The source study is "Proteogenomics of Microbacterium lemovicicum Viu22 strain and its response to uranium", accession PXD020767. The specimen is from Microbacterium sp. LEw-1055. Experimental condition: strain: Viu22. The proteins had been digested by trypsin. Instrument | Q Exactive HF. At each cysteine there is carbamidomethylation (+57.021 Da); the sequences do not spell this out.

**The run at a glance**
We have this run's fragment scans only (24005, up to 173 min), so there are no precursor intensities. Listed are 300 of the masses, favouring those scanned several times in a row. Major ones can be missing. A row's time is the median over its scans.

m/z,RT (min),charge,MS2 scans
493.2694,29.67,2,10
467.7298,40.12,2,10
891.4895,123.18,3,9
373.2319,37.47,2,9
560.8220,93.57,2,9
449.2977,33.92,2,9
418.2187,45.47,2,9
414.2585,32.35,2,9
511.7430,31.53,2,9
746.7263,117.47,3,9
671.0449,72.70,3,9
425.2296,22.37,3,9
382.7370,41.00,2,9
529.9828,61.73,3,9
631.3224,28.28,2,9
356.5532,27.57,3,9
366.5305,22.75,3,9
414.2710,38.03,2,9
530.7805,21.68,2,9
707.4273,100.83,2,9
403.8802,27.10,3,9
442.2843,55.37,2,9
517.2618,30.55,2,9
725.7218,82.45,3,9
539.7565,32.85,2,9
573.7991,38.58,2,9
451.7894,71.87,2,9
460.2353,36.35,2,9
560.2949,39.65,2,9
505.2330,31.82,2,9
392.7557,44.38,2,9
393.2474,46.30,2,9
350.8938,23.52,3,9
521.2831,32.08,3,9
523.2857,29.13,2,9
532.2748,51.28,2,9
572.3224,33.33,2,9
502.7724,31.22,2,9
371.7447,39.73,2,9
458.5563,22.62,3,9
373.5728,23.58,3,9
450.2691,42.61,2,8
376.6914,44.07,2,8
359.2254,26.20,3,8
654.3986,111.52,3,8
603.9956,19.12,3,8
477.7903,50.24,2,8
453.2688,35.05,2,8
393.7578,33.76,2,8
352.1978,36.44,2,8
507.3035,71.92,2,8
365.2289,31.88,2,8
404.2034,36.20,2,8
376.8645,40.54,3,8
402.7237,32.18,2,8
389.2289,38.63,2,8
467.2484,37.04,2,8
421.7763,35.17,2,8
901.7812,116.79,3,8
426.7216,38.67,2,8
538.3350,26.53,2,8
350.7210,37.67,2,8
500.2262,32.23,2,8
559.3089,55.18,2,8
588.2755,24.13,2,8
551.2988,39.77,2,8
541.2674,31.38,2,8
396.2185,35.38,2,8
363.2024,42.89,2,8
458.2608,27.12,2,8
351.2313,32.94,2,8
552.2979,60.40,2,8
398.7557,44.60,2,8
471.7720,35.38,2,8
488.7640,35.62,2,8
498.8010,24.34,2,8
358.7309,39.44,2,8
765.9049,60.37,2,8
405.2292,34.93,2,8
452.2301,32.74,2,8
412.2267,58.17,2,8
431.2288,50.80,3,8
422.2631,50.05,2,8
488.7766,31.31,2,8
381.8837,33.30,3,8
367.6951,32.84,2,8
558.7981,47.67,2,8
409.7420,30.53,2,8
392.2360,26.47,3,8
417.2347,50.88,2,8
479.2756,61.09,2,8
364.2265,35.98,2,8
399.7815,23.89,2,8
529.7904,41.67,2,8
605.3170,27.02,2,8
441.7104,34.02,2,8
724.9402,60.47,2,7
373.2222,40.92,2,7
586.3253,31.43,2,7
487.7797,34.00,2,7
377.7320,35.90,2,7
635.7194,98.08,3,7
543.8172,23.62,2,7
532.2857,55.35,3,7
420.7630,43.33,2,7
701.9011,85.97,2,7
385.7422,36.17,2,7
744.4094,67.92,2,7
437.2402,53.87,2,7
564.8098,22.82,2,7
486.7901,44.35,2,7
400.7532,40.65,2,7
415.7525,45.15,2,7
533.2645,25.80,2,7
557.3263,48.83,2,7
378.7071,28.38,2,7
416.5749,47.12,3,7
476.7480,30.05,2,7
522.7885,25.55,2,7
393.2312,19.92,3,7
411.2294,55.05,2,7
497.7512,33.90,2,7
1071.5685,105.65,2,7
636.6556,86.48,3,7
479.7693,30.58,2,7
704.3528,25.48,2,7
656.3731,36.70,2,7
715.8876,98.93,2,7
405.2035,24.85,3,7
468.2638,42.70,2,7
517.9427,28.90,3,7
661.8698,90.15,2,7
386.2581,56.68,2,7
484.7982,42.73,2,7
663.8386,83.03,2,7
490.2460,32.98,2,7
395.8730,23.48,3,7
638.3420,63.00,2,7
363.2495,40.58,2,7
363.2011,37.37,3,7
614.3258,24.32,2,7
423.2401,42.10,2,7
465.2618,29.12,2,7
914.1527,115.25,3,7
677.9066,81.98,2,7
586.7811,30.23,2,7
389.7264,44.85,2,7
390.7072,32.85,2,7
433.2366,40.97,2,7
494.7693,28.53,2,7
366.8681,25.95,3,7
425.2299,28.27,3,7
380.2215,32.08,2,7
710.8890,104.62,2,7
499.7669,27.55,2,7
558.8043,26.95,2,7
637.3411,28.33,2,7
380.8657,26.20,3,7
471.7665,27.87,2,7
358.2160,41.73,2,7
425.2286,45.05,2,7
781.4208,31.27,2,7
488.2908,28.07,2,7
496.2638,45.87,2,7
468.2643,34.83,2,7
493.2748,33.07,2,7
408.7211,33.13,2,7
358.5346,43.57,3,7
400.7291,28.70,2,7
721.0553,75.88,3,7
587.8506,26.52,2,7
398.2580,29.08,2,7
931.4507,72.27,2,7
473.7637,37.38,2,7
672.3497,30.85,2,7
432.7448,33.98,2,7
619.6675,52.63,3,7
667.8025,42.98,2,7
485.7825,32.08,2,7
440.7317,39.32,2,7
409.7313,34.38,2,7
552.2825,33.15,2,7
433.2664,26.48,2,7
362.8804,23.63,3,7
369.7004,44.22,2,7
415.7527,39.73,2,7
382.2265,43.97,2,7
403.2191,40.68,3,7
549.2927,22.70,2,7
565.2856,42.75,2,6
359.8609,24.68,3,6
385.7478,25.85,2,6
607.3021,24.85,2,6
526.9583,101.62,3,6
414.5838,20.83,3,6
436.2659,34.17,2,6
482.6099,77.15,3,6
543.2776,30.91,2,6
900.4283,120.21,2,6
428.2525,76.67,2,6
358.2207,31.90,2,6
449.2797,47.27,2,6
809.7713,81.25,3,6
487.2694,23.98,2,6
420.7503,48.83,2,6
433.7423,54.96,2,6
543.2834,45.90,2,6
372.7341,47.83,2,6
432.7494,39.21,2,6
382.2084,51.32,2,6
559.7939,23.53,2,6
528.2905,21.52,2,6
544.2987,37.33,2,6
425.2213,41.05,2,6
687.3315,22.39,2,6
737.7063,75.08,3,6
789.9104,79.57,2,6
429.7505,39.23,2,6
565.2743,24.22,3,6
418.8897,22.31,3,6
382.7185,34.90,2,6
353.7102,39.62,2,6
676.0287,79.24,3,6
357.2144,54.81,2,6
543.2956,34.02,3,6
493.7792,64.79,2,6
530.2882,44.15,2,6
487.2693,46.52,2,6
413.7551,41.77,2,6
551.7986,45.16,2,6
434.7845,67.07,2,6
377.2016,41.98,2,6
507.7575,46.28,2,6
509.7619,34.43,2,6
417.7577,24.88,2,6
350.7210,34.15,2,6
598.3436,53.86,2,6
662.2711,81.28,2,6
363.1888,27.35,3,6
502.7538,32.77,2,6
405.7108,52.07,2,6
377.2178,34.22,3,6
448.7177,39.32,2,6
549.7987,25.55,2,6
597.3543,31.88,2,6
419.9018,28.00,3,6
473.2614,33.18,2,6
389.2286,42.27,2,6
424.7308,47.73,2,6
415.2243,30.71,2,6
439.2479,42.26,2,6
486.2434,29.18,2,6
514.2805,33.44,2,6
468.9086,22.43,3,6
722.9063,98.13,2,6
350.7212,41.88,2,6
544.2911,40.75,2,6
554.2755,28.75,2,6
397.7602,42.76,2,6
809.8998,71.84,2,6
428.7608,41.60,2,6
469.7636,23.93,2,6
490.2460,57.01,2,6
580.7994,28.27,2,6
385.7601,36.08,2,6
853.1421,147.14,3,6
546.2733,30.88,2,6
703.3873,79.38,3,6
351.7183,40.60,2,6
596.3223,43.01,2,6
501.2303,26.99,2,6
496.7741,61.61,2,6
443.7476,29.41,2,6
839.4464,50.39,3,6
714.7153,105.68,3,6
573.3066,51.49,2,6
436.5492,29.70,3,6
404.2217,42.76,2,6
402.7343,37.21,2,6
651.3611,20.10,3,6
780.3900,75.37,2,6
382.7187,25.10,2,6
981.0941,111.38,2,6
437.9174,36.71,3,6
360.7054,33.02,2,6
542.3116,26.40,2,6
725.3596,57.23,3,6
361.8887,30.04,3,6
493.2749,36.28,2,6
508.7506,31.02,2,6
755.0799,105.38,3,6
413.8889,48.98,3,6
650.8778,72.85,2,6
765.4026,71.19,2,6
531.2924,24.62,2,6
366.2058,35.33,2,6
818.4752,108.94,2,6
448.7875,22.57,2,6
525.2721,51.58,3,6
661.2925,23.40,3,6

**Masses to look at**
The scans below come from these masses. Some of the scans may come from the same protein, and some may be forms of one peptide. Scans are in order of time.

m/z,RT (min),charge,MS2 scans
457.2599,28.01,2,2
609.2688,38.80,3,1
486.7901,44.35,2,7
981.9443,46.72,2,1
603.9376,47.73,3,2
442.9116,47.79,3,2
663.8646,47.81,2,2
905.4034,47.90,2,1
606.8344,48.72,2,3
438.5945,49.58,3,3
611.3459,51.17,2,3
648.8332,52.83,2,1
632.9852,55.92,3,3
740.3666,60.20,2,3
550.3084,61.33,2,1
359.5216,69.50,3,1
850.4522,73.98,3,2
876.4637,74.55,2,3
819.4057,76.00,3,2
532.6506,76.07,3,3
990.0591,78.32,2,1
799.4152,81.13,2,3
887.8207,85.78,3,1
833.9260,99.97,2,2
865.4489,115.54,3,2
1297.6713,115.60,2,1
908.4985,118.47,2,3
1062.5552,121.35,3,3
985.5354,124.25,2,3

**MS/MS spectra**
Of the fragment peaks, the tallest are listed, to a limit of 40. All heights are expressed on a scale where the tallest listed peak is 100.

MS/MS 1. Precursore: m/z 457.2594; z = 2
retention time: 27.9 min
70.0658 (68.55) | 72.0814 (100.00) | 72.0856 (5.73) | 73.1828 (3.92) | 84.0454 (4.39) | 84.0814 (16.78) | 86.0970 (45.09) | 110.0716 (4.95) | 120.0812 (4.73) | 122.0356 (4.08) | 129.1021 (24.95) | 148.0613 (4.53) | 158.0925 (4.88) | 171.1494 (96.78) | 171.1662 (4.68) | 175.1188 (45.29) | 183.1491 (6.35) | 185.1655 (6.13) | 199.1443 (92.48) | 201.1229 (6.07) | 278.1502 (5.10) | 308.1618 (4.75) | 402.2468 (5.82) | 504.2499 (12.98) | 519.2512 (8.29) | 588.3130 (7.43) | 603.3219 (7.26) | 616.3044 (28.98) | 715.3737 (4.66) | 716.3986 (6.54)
Suggested sequence: VVVPGTADR
Assignment confidence: 75%
Other candidates: other (25%)
Peak labels:
175.1188 y(1)
519.2512 y(5)
616.3044 y(6)
715.3737 y(7)
199.1443 b(2)
158.0925 y(1)-NH3
171.1494 a(2)
70.0658 immonium P
72.0814 immonium V

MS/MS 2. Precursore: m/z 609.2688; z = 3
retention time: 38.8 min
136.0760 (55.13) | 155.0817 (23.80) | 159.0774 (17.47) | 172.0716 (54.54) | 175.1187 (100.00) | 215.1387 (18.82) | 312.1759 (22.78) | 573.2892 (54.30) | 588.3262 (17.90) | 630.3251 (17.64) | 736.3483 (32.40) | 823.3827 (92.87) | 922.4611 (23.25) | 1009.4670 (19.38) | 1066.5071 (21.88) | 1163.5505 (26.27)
Suggested sequence: NGGTM[Oxidation]ADPGSVSYNFHR
Assignment confidence: 99%
Other candidates: none
Peak labels:
175.1187 y(1)
312.1759 y(2)
573.2892 y(4)
736.3483 y(5)
823.3827 y(6)
922.4611 y(7)
1009.4670 y(8)
1066.5071 y(9)
1163.5505 y(10)
172.0716 b(2)
155.0817 internal-PG
159.0774 internal-GT
136.0760 immonium Y

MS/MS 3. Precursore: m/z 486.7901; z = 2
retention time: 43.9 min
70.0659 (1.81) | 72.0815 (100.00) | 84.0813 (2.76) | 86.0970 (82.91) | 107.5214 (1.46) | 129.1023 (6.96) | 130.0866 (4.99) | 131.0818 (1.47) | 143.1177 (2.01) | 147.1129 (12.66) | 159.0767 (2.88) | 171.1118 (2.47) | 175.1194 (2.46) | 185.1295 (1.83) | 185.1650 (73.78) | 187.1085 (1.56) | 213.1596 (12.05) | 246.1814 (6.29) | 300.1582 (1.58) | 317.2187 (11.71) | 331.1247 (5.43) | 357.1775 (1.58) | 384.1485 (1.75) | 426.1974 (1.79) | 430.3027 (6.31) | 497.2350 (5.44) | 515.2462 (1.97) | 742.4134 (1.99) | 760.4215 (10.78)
Suggested sequence: VLGTGDIAVK
Assignment confidence: 99%
Other candidates: none
Peak labels:
147.1129 y(1)
246.1814 y(2)
317.2187 y(3)
430.3027 y(4)
760.4215 y(8)
213.1596 b(2)
129.1023 y(1)-H2O
130.0866 y(1)-NH3
742.4134 y(8)-H2O
185.1650 a(2)
131.0818 internal-GT-CO
143.1177 internal-LG-CO
159.0767 internal-GT
171.1118 internal-LG
185.1295 internal-IA
300.1582 internal-DIA
331.1247 internal-GTGD
357.1775 internal-GDIA
72.0815 immonium V
84.0813 immonium K-NH3
86.0970 immonium L/I

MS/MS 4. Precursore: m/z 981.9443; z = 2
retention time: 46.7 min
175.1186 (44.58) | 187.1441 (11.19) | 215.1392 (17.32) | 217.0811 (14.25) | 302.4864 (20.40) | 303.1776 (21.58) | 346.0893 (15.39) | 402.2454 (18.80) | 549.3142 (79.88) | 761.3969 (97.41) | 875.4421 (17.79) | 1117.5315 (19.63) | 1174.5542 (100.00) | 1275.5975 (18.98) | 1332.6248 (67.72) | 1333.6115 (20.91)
Suggested sequence: LTDDDAGTGGGGANPDFVQR
Assignment confidence: 99%
Other candidates: none
Peak labels:
175.1186 y(1)
303.1776 y(2)
402.2454 y(3)
549.3142 y(4)
761.3969 y(6)
875.4421 y(7)
1117.5315 y(11)
1174.5542 y(12)
1275.5975 y(13)
1332.6248 y(14)
215.1392 b(2)
187.1441 a(2)
217.0811 internal-TD
346.0893 internal-DDD

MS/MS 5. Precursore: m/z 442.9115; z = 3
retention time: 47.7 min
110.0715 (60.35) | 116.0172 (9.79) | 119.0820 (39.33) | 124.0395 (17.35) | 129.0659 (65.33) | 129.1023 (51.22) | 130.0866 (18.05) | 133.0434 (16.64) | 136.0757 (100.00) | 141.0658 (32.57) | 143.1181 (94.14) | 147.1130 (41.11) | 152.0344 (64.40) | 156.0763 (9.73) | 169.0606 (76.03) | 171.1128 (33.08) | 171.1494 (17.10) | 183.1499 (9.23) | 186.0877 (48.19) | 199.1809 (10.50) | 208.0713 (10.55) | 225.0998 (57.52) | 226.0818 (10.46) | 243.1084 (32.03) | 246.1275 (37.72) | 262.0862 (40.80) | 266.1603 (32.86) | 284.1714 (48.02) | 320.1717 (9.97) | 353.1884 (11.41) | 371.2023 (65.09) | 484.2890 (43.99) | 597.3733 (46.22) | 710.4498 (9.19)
Suggested sequence: GQGITCIIISHK
Assignment confidence: 99%
Other candidates: none
Peak labels:
147.1130 y(1)
284.1714 y(2)
371.2023 y(3)
484.2890 y(4)
597.3733 y(5)
710.4498 y(6)
186.0877 b(2)
243.1084 b(3)
129.1023 y(1)-H2O
130.0866 y(1)-NH3
266.1603 y(2)-H2O
353.1884 y(3)-H2O
169.0606 b(2)-NH3
225.0998 b(3)-H2O
226.0818 b(3)-NH3
143.1181 internal-GI-CO
171.1128 internal-GI
262.0862 internal-TC
110.0715 immonium H
133.0434 immonium C(cam)

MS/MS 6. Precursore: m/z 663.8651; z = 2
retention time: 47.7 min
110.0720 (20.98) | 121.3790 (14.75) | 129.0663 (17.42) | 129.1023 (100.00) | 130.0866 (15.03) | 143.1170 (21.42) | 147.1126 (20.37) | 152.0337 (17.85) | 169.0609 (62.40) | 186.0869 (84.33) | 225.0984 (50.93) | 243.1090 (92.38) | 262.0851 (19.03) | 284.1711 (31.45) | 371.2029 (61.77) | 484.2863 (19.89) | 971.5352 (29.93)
The same neutral mass as scan 5, in a different charge state and at about the same time. Shared peaks include that scan's b(2), b(3), y(1), y(2), y(3) and y(4).
Suggested sequence: GQGITCIIISHK
Assignment confidence: 99%
Other candidates: none
Peak labels:
147.1126 y(1)
284.1711 y(2)
371.2029 y(3)
484.2863 y(4)
971.5352 y(8)
186.0869 b(2)
243.1090 b(3)
129.1023 y(1)-H2O
130.0866 y(1)-NH3
169.0609 b(2)-NH3
225.0984 b(3)-H2O
262.0851 internal-TC
110.0720 immonium H

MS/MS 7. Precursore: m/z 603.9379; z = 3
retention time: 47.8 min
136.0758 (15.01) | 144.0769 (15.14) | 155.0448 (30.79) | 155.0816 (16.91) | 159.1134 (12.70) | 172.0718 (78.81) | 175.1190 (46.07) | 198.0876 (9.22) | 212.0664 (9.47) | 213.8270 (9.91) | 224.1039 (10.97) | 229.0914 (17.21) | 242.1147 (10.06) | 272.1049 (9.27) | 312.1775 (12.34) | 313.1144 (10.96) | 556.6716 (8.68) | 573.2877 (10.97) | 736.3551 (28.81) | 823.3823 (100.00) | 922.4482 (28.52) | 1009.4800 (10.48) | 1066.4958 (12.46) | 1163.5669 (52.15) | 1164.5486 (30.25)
Compared with scan 2, the neutral mass is about 15.99 Da lighter. Shared peaks include scan 2's y(2), y(4), y(5), y(6), y(7), y(8), y(9) and y(10).
Suggested sequence: NGGTMADPGSVSYNFHR
Assignment confidence: 99%
Other candidates: none
Peak labels:
175.1190 y(1)
312.1775 y(2)
573.2877 y(4)
736.3551 y(5)
823.3823 y(6)
922.4482 y(7)
1009.4800 y(8)
1066.4958 y(9)
1163.5669 y(10)
172.0718 b(2)
229.0914 b(3)
155.0448 b(2)-NH3
212.0664 b(3)-NH3
313.1144 b(4)-NH3
144.0769 a(2)
155.0816 internal-PG
224.1039 internal-PGS-H2O
242.1147 internal-PGS
136.0758 immonium Y

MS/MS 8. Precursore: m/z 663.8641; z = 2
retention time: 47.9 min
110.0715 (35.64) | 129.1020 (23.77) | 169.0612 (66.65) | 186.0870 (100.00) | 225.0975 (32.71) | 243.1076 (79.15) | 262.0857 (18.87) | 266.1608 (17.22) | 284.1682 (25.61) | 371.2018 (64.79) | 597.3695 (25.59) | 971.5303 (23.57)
The same neutral mass as scan 5, at another charge and at about the same time. Recurring here: scan 5's b(2), b(3), y(2), y(3) and y(5).
Suggested sequence: GQGITCIIISHK
Assignment confidence: 99%
Other candidates: none
Peak labels:
284.1682 y(2)
371.2018 y(3)
597.3695 y(5)
971.5303 y(8)
186.0870 b(2)
243.1076 b(3)
129.1020 y(1)-H2O
266.1608 y(2)-H2O
169.0612 b(2)-NH3
225.0975 b(3)-H2O
262.0857 internal-TC
110.0715 immonium H

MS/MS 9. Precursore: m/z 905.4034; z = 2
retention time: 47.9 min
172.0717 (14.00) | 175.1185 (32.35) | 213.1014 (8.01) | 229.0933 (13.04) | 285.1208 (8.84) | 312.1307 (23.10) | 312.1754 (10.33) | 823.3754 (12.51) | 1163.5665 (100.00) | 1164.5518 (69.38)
Same neutral mass as scan 7, at another charge and at about the same time. Shared peaks include that scan's b(2), b(3), y(1), y(2), y(6) and y(10).
Suggested sequence: NGGTMADPGSVSYNFHR
Assignment confidence: 90%
Other candidates: none
Peak labels:
175.1185 y(1)
312.1754 y(2)
823.3754 y(6)
1163.5665 y(10)
172.0717 b(2)
229.0933 b(3)
312.1307 b(4)-H2O

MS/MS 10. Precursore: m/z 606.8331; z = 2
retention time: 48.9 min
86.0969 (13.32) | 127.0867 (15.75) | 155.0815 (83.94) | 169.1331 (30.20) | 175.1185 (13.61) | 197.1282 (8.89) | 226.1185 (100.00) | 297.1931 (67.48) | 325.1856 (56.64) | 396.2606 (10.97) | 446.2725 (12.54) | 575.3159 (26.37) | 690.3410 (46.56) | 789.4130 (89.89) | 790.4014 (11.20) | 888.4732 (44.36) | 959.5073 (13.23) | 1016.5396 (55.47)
Suggested sequence: VPGAVVDETGLR
Assignment confidence: 99%
Other candidates: none
Peak labels:
175.1185 y(1)
446.2725 y(4)
575.3159 y(5)
690.3410 y(6)
789.4130 y(7)
888.4732 y(8)
959.5073 y(9)
1016.5396 y(10)
197.1282 b(2)
325.1856 b(4)
169.1331 a(2)
297.1931 a(4)
127.0867 internal-PG-CO
155.0815 internal-PG
226.1185 internal-PGA
86.0969 immonium L/I

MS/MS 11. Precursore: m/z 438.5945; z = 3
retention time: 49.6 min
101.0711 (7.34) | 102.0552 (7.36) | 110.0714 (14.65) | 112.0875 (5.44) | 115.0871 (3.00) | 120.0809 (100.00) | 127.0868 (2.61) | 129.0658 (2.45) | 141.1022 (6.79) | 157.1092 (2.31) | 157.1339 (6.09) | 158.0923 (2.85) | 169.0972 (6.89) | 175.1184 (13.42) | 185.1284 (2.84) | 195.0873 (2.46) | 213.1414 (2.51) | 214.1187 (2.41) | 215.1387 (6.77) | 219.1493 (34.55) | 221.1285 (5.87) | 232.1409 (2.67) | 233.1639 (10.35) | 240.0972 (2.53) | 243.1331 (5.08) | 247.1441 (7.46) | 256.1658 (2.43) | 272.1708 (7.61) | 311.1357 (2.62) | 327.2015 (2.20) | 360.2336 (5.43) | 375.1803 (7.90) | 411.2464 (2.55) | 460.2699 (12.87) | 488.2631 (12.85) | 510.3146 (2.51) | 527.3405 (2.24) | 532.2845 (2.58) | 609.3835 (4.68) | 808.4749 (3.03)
Suggested sequence: VFLEQAVVRPR
Assignment confidence: 99%
Other candidates: none
Peak labels:
175.1184 y(1)
272.1708 y(2)
527.3405 y(4)
247.1441 b(2)
157.1092 y(1)-H2O
158.0923 y(1)-NH3
411.2464 y(3)-NH3
510.3146 y(4)-NH3
609.3835 y(5)-NH3
808.4749 y(7)-NH3
219.1493 a(2)
215.1387 internal-LE-CO
243.1331 internal-LE
101.0711 immonium Q
102.0552 immonium E
112.0875 immonium R-NH3
120.0809 immonium F

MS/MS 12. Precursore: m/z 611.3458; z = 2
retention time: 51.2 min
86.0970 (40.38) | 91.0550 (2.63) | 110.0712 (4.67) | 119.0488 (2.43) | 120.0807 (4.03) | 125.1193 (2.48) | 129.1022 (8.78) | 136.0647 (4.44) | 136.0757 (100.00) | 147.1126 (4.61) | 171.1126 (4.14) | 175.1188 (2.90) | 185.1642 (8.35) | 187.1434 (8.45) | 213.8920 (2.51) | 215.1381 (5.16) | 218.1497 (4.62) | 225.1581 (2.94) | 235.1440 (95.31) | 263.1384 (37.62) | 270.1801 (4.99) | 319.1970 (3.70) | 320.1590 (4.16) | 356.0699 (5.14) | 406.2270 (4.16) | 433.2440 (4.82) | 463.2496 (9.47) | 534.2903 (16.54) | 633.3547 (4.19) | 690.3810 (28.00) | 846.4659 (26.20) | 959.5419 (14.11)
Suggested sequence: YVIGVGVAGSTAK
Assignment confidence: 99%
Other candidates: none
Peak labels:
147.1126 y(1)
218.1497 y(2)
319.1970 y(3)
406.2270 y(4)
463.2496 y(5)
534.2903 y(6)
633.3547 y(7)
690.3810 y(8)
846.4659 y(10)
959.5419 y(11)
263.1384 b(2)
433.2440 b(4)
129.1022 y(1)-H2O
235.1440 a(2)
171.1126 internal-IG
270.1801 internal-VIG
86.0970 immonium L/I
136.0757 immonium Y

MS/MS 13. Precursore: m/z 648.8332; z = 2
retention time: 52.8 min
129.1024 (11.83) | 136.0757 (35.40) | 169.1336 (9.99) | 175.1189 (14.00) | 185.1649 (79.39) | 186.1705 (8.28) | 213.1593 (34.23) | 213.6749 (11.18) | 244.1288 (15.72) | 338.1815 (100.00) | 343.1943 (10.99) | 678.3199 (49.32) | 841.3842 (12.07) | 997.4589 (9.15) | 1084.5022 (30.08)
Suggested sequence: VLSGVYPAGDYR
Assignment confidence: 99%
Other candidates: none
Peak labels:
175.1189 y(1)
338.1815 y(2)
678.3199 y(6)
841.3842 y(7)
1084.5022 y(10)
213.1593 b(2)
185.1649 a(2)
244.1288 internal-SGV
136.0757 immonium Y
186.1705 a(2) 13C

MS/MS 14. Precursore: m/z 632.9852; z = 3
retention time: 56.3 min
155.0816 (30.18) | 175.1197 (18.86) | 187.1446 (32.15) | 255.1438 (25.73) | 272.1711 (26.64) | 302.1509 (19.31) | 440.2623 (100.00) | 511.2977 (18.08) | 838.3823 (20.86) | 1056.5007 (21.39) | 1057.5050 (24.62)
Suggested sequence: GVPGFFVHGSNDTAAPAPR
Assignment confidence: 90%
Other candidates: none
Peak labels:
175.1197 y(1)
272.1711 y(2)
440.2623 y(4)
511.2977 y(5)
1056.5007 y(11)
255.1438 y(2)-NH3
155.0816 internal-PG
302.1509 internal-PGF
1057.5050 y(11) 13C

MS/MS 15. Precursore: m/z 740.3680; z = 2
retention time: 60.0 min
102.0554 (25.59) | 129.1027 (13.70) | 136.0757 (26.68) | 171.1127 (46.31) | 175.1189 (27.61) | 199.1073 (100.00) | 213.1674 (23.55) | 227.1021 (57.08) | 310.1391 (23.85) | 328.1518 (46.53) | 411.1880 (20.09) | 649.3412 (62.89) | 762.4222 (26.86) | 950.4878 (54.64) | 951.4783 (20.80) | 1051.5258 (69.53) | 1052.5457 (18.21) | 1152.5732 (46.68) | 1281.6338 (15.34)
Suggested sequence: TPETTGMIGAAQFR
Assignment confidence: 99%
Other candidates: none
Peak labels:
175.1189 y(1)
649.3412 y(6)
762.4222 y(7)
950.4878 y(9)
1051.5258 y(10)
1152.5732 y(11)
1281.6338 y(12)
199.1073 b(2)
328.1518 b(3)
310.1391 b(3)-H2O
411.1880 b(4)-H2O
171.1127 a(2)
227.1021 internal-PE
102.0554 immonium E

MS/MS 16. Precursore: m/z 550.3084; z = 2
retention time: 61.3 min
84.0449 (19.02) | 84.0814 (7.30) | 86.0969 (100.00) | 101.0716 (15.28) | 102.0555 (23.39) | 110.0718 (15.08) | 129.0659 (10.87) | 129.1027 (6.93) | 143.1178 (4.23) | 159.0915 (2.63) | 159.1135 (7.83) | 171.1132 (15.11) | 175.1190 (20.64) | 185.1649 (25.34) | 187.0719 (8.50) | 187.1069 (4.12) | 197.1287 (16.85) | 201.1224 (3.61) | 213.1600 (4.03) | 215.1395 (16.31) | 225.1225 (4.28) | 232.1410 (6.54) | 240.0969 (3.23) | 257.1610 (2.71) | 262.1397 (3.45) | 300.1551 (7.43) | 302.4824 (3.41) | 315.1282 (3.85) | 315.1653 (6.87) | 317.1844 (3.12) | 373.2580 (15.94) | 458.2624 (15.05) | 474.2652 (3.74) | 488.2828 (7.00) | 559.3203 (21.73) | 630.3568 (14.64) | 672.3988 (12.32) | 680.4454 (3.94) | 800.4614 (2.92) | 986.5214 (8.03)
Suggested sequence: LGEQLADVVR
Assignment confidence: 99%
Other candidates: none
Peak labels:
175.1190 y(1)
373.2580 y(3)
488.2828 y(4)
559.3203 y(5)
672.3988 y(6)
800.4614 y(7)
986.5214 y(9)
171.1132 b(2)
300.1551 b(3)
257.1610 y(2)-NH3
143.1178 a(2)
187.0719 internal-GE
315.1282 internal-GEQ
84.0449 immonium E-H2O
86.0969 immonium L/I
101.0716 immonium Q
102.0555 immonium E

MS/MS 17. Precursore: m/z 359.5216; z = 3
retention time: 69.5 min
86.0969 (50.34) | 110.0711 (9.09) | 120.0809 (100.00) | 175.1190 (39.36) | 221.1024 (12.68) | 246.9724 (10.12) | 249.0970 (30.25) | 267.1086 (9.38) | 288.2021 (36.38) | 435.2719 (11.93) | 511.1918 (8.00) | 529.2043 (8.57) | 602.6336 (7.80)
Suggested sequence: EHFDLFLR
Assignment confidence: 99%
Other candidates: none
Peak labels:
175.1190 y(1)
288.2021 y(2)
435.2719 y(3)
267.1086 b(2)
529.2043 b(4)
249.0970 b(2)-H2O
511.1918 b(4)-H2O
86.0969 immonium L/I
110.0711 immonium H
120.0809 immonium F

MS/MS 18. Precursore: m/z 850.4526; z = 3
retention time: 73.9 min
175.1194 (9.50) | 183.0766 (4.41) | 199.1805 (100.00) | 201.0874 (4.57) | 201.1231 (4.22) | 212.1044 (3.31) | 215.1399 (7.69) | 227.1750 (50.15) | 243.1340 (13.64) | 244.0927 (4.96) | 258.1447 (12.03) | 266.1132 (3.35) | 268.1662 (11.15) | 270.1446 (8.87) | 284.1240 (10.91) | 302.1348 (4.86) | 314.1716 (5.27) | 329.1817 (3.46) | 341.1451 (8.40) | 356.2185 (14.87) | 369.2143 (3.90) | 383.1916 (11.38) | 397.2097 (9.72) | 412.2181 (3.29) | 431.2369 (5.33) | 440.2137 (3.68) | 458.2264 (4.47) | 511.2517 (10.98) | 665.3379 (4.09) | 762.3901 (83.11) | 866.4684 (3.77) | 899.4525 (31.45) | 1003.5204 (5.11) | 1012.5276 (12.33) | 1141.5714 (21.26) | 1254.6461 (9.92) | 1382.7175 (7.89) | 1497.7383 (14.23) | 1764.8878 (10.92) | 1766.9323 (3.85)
Suggested sequence: IIEATGVTPAVDQIELHPAYQQR
Assignment confidence: 99%
Other candidates: none
Peak labels:
175.1194 y(1)
431.2369 y(3)
665.3379 y(5)
762.3901 y(6)
899.4525 y(7)
1012.5276 y(8)
1141.5714 y(9)
1254.6461 y(10)
1382.7175 y(11)
1497.7383 y(12)
1764.8878 y(15)
227.1750 b(2)
356.2185 b(3)
199.1805 a(2)
183.0766 internal-EA-H2O
201.0874 internal-EA
201.1231 internal-VT
215.1399 internal-IE-CO
243.1340 internal-IE
244.0927 internal-DQ
258.1447 internal-TGV
268.1662 internal-PAV
270.1446 internal-TPA
284.1240 internal-EAT-H2O
302.1348 internal-EAT
314.1716 internal-IEA
329.1817 internal-ATGV
369.2143 internal-VTPA
383.1916 internal-PAVD
511.2517 internal-PAVDQ

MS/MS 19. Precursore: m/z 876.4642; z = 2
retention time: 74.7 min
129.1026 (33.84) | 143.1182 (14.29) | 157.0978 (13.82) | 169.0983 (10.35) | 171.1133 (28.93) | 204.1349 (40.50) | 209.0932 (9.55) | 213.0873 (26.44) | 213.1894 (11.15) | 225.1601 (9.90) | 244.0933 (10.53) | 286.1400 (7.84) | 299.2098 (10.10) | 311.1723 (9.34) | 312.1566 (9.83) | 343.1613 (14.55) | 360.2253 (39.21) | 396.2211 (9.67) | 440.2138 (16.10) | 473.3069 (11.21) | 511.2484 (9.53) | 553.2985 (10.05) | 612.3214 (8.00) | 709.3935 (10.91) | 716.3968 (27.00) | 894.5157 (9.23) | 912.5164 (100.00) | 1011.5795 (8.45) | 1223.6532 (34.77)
Suggested sequence: VGLGDSPDVPVNEIGVGK
Assignment confidence: 90%
Other candidates: none
Peak labels:
204.1349 y(2)
360.2253 y(4)
473.3069 y(5)
716.3968 y(7)
912.5164 y(9)
1011.5795 y(10)
1223.6532 y(12)
157.0978 b(2)
894.5157 y(9)-H2O
511.2484 b(6)-H2O
129.1026 a(2)
143.1182 internal-GL-CO
171.1133 internal-GL
213.0873 internal-PD
244.0933 internal-NE
286.1400 internal-LGD
311.1723 internal-PVN
312.1566 internal-PDV
343.1613 internal-VNE
440.2138 internal-PVNE
553.2985 internal-PVNEI

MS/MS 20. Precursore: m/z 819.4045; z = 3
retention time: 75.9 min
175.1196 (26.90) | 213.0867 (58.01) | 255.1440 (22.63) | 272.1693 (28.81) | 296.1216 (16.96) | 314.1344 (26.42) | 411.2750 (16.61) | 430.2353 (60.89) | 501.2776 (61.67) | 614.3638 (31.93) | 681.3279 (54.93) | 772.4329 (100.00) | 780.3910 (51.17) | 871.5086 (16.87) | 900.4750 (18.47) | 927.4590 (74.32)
Suggested sequence: RSPQPDVFPDTTDEVSAIASAPR
Assignment confidence: 90%
Other candidates: none
Peak labels:
175.1196 y(1)
272.1693 y(2)
430.2353 y(4)
501.2776 y(5)
614.3638 y(6)
772.4329 y(8)
871.5086 y(9)
681.3279 b(6)
780.3910 b(7)
927.4590 b(8)
255.1440 y(2)-NH3
213.0867 internal-PD
296.1216 internal-PDT-H2O
314.1344 internal-PDT

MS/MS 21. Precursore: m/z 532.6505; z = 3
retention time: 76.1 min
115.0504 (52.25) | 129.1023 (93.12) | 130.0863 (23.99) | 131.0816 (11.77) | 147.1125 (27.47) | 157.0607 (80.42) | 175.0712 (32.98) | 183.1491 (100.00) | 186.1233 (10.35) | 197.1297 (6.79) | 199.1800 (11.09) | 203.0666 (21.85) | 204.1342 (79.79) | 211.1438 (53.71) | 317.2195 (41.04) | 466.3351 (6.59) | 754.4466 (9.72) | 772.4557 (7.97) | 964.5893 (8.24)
Suggested sequence: SDPLLGLKENVIIGK
Assignment confidence: 90%
Other candidates: none
Peak labels:
147.1125 y(1)
204.1342 y(2)
317.2195 y(3)
772.4557 y(7)
203.0666 b(2)
129.1023 y(1)-H2O
130.0863 y(1)-NH3
186.1233 y(2)-H2O
754.4466 y(7)-H2O
175.0712 a(2)

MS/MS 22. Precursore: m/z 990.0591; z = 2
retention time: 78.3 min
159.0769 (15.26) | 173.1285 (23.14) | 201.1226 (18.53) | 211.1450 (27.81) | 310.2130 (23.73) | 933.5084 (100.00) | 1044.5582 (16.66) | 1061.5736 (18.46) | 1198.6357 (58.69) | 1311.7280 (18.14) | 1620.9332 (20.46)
Suggested sequence: SLGTPLVIHQPAYSILNR
Assignment confidence: 90%
Other candidates: none
Peak labels:
933.5084 y(8)
1061.5736 y(9)
1198.6357 y(10)
1311.7280 y(11)
1620.9332 y(14)
201.1226 b(2)
1044.5582 y(9)-NH3
173.1285 a(2)
159.0769 internal-GT
211.1450 internal-PL
310.2130 internal-PLV

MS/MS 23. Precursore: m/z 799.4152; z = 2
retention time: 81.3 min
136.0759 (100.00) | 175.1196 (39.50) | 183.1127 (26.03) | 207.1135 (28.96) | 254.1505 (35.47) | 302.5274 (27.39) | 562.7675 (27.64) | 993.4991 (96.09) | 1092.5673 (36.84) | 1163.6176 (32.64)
Suggested sequence: LSAYAVAEEQTFLR
Assignment confidence: 90%
Other candidates: none
Peak labels:
175.1196 y(1)
993.4991 y(8)
1092.5673 y(9)
1163.6176 y(10)
183.1127 b(2)-H2O
254.1505 b(3)-H2O
136.0759 immonium Y

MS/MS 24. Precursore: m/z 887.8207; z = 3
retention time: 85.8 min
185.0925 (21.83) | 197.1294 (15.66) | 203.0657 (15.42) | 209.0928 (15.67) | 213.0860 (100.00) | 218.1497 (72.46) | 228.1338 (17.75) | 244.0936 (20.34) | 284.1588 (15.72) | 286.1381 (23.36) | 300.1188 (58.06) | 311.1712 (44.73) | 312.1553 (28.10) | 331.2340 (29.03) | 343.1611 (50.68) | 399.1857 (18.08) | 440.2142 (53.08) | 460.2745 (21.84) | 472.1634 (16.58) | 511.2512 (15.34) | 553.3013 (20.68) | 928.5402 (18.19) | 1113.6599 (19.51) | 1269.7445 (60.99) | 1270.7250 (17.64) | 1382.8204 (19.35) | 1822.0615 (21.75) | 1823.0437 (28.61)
Relative to scan 19, this peptide measures about 909.53 Da heavier. Shifted by that mass: scan 19's y(2) to 1113.6599 (y(10) here), y(4) to 1269.7445 (y(12) here), y(5) to 1382.8204 (y(13) here), y(9) to 1822.0615 (y(17) here).
Suggested sequence: VGLGDSPDVPVNEIGVGKQQLVEIAK
Assignment confidence: 90%
Other candidates: none
Peak labels:
218.1497 y(2)
331.2340 y(3)
460.2745 y(4)
928.5402 y(8)
1113.6599 y(10)
1269.7445 y(12)
1382.8204 y(13)
1822.0615 y(17)
511.2512 b(6)-H2O
228.1338 internal-GLG
286.1381 internal-LGD
300.1188 internal-DSP
311.1712 internal-PVN
312.1553 internal-PDV
343.1611 internal-VNE
399.1857 internal-SPDV
440.2142 internal-PVNE

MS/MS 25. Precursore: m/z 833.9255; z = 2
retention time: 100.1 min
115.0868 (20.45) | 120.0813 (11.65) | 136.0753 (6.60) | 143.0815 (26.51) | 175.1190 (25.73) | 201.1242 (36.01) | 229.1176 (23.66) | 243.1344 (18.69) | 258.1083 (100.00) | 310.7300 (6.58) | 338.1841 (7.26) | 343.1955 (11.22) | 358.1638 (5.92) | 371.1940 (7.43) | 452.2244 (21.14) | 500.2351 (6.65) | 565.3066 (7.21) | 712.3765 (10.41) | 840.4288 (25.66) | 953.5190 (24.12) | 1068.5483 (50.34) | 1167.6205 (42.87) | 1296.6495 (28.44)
Suggested sequence: AADLEVDLQFINYR
Assignment confidence: 99%
Other candidates: none
Peak labels:
175.1190 y(1)
338.1841 y(2)
452.2244 y(3)
565.3066 y(4)
712.3765 y(5)
840.4288 y(6)
953.5190 y(7)
1068.5483 y(8)
1167.6205 y(9)
1296.6495 y(10)
143.0815 b(2)
258.1083 b(3)
371.1940 b(4)
500.2351 b(5)
115.0868 a(2)
343.1955 a(4)
201.1242 internal-DL-CO
229.1176 internal-DL
243.1344 internal-LE
358.1638 internal-DLE
120.0813 immonium F
136.0753 immonium Y

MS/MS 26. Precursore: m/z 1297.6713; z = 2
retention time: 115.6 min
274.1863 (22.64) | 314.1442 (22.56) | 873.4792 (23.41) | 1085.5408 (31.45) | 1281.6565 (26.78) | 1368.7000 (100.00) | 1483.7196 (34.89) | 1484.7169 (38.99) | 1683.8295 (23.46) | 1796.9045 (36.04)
Suggested sequence: NAGGQALSVLTVDSPVPDELLDEVR
Assignment confidence: 90%
Other candidates: none
Peak labels:
274.1863 y(2)
873.4792 y(7)
1085.5408 y(9)
1281.6565 y(11)
1368.7000 y(12)
1483.7196 y(13)
1683.8295 y(15)
1796.9045 y(16)
314.1442 internal-AGGQ
1484.7169 y(13) 13C

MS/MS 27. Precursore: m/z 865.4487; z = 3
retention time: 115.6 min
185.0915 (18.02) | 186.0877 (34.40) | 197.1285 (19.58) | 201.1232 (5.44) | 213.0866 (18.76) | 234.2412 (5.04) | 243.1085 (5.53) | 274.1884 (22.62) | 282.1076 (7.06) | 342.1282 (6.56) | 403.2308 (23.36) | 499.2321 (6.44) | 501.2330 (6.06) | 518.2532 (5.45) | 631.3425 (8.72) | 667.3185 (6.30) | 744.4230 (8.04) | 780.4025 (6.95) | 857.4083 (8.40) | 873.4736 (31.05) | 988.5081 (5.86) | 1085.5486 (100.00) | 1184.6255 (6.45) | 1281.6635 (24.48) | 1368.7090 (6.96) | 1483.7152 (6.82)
Same neutral mass as scan 26, in a different charge state and at about the same time. Shared peaks include scan 26's y(2), y(7), y(9), y(11), y(12) and y(13).
Suggested sequence: NAGGQALSVLTVDSPVPDELLDEVR
Assignment confidence: 99%
Other candidates: none
Peak labels:
274.1884 y(2)
403.2308 y(3)
518.2532 y(4)
631.3425 y(5)
744.4230 y(6)
873.4736 y(7)
988.5081 y(8)
1085.5486 y(9)
1184.6255 y(10)
1281.6635 y(11)
1368.7090 y(12)
1483.7152 y(13)
186.0877 b(2)
243.1085 b(3)
499.2321 b(6)
501.2330 y(4)-NH3
780.4025 b(9)-H2O
185.0915 internal-SP
197.1285 internal-PV
201.1232 internal-LS
213.0866 internal-PD
342.1282 internal-PDE

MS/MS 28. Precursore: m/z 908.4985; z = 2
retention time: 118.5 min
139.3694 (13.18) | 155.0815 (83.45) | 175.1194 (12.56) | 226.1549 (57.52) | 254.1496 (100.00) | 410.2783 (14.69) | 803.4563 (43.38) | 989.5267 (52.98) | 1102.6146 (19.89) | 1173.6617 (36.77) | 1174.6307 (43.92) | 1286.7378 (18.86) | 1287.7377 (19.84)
Suggested sequence: EFPGVIALADVSLTVER
Assignment confidence: 90%
Other candidates: none
Peak labels:
175.1194 y(1)
803.4563 y(7)
989.5267 y(9)
1102.6146 y(10)
1173.6617 y(11)
1286.7378 y(12)
254.1496 internal-PGV
1287.7377 y(12) 13C

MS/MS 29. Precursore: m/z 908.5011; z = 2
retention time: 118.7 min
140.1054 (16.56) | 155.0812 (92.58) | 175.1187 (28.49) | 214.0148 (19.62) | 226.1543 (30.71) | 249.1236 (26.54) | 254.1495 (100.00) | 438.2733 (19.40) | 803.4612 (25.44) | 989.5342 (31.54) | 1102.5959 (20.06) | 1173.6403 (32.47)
Same precursor as scan 28 and at about the same time. Recurring here: that scan's y(1), y(7), y(9), y(10) and y(11).
Suggested sequence: EFPGVIALADVSLTVER
Assignment confidence: 90%
Other candidates: none
Peak labels:
175.1187 y(1)
803.4612 y(7)
989.5342 y(9)
1102.5959 y(10)
1173.6403 y(11)
249.1236 a(2)
254.1495 internal-PGV
438.2733 internal-PGVIA

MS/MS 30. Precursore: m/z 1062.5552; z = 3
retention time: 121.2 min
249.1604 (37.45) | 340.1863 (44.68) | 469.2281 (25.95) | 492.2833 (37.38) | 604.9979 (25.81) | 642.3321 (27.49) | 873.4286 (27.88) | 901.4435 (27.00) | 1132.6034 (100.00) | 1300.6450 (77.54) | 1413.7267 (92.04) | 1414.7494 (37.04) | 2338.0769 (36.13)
Suggested sequence: IYTLSEGHITGQLPIEEATPEALMVLMTK
Assignment confidence: 60%
Other candidates: other (40%)
Peak labels:
492.2833 y(4)
1132.6034 y(10)
901.4435 b(8)
1300.6450 b(12)
1413.7267 b(13)
249.1604 a(2)
340.1863 internal-PIE
469.2281 internal-PIEE

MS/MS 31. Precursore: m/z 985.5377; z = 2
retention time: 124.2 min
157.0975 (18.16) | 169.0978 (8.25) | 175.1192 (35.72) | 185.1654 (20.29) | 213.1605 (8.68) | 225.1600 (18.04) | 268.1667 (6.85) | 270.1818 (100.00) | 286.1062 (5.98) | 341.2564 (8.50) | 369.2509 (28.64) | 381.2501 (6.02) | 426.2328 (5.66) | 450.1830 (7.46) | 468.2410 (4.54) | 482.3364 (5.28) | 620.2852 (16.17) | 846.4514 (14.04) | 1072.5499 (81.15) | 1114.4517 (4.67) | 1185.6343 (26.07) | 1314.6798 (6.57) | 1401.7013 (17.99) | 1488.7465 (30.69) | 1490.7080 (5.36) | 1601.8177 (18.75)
Suggested sequence: GVLVISSELPELLGICDR
Assignment confidence: 99%
Other candidates: none
Peak labels:
175.1192 y(1)
450.1830 y(3)
620.2852 y(5)
846.4514 y(7)
1072.5499 y(9)
1185.6343 y(10)
1314.6798 y(11)
1401.7013 y(12)
1488.7465 y(13)
1601.8177 y(14)
157.0975 b(2)
270.1818 b(3)
369.2509 b(4)
482.3364 b(5)
341.2564 a(4)
185.1654 internal-VL-CO
213.1605 internal-VL

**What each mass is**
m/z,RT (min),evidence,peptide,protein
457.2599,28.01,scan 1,VVVPGTADR (uncertain),-
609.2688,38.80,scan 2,NGGTM[Oxidation]ADPGSVSYNFHR,-
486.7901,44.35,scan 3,VLGTGDIAVK,-
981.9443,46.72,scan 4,LTDDDAGTGGGGANPDFVQR,-
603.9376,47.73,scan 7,NGGTMADPGSVSYNFHR,-
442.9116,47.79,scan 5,GQGITCIIISHK,a variant or close relative of Xylose ABC transporter ATP-binding protein (A0A4Y3QID6)
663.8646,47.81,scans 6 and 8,GQGITCIIISHK,a variant or close relative of Xylose ABC transporter ATP-binding protein (A0A4Y3QID6)
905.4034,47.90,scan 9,NGGTMADPGSVSYNFHR,-
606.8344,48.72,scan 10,VPGAVVDETGLR,-
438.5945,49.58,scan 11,VFLEQAVVRPR,-
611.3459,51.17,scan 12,YVIGVGVAGSTAK,-
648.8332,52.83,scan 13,VLSGVYPAGDYR,Xylose ABC transporter ATP-binding protein (A0A4Y3QID6)
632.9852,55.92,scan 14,GVPGFFVHGSNDTAAPAPR,-
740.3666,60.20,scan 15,TPETTGMIGAAQFR,-
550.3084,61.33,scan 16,LGEQLADVVR,-
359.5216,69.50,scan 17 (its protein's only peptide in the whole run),EHFDLFLR,Alkane 1-monooxygenase (A0A147ETA5) (rests on one peptide)
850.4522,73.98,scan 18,IIEATGVTPAVDQIELHPAYQQR,-
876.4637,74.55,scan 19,VGLGDSPDVPVNEIGVGK,Xylose ABC transporter ATP-binding protein (A0A4Y3QID6)
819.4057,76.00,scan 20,RSPQPDVFPDTTDEVSAIASAPR,-
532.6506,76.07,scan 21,SDPLLGLKENVIIGK,-
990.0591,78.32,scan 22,SLGTPLVIHQPAYSILNR,-
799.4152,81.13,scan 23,LSAYAVAEEQTFLR,-
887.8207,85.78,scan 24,VGLGDSPDVPVNEIGVGKQQLVEIAK,Xylose ABC transporter ATP-binding protein (A0A4Y3QID6)
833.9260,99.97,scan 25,AADLEVDLQFINYR,-
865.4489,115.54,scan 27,NAGGQALSVLTVDSPVPDELLDEVR,-
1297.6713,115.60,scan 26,NAGGQALSVLTVDSPVPDELLDEVR,-
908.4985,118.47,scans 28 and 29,EFPGVIALADVSLTVER,Xylose ABC transporter ATP-binding protein (A0A4Y3QID6)
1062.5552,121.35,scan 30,IYTLSEGHITGQLPIEEATPEALMVLMTK (uncertain),"Xylose ABC transporter ATP-binding protein (A0A4Y3QID6), if the peptide is right"
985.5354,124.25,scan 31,GVLVISSELPELLGICDR,Xylose ABC transporter ATP-binding protein (A0A4Y3QID6)

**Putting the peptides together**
- Scans 5, 6, 8, 13, 19, 24, 28, 29 and 31: 6 peptides of Xylose ABC transporter ATP-binding protein (xylG_1, A0A4Y3QID6, Microbacterium testaceum) or of its close relatives. Scan 30 may belong here too.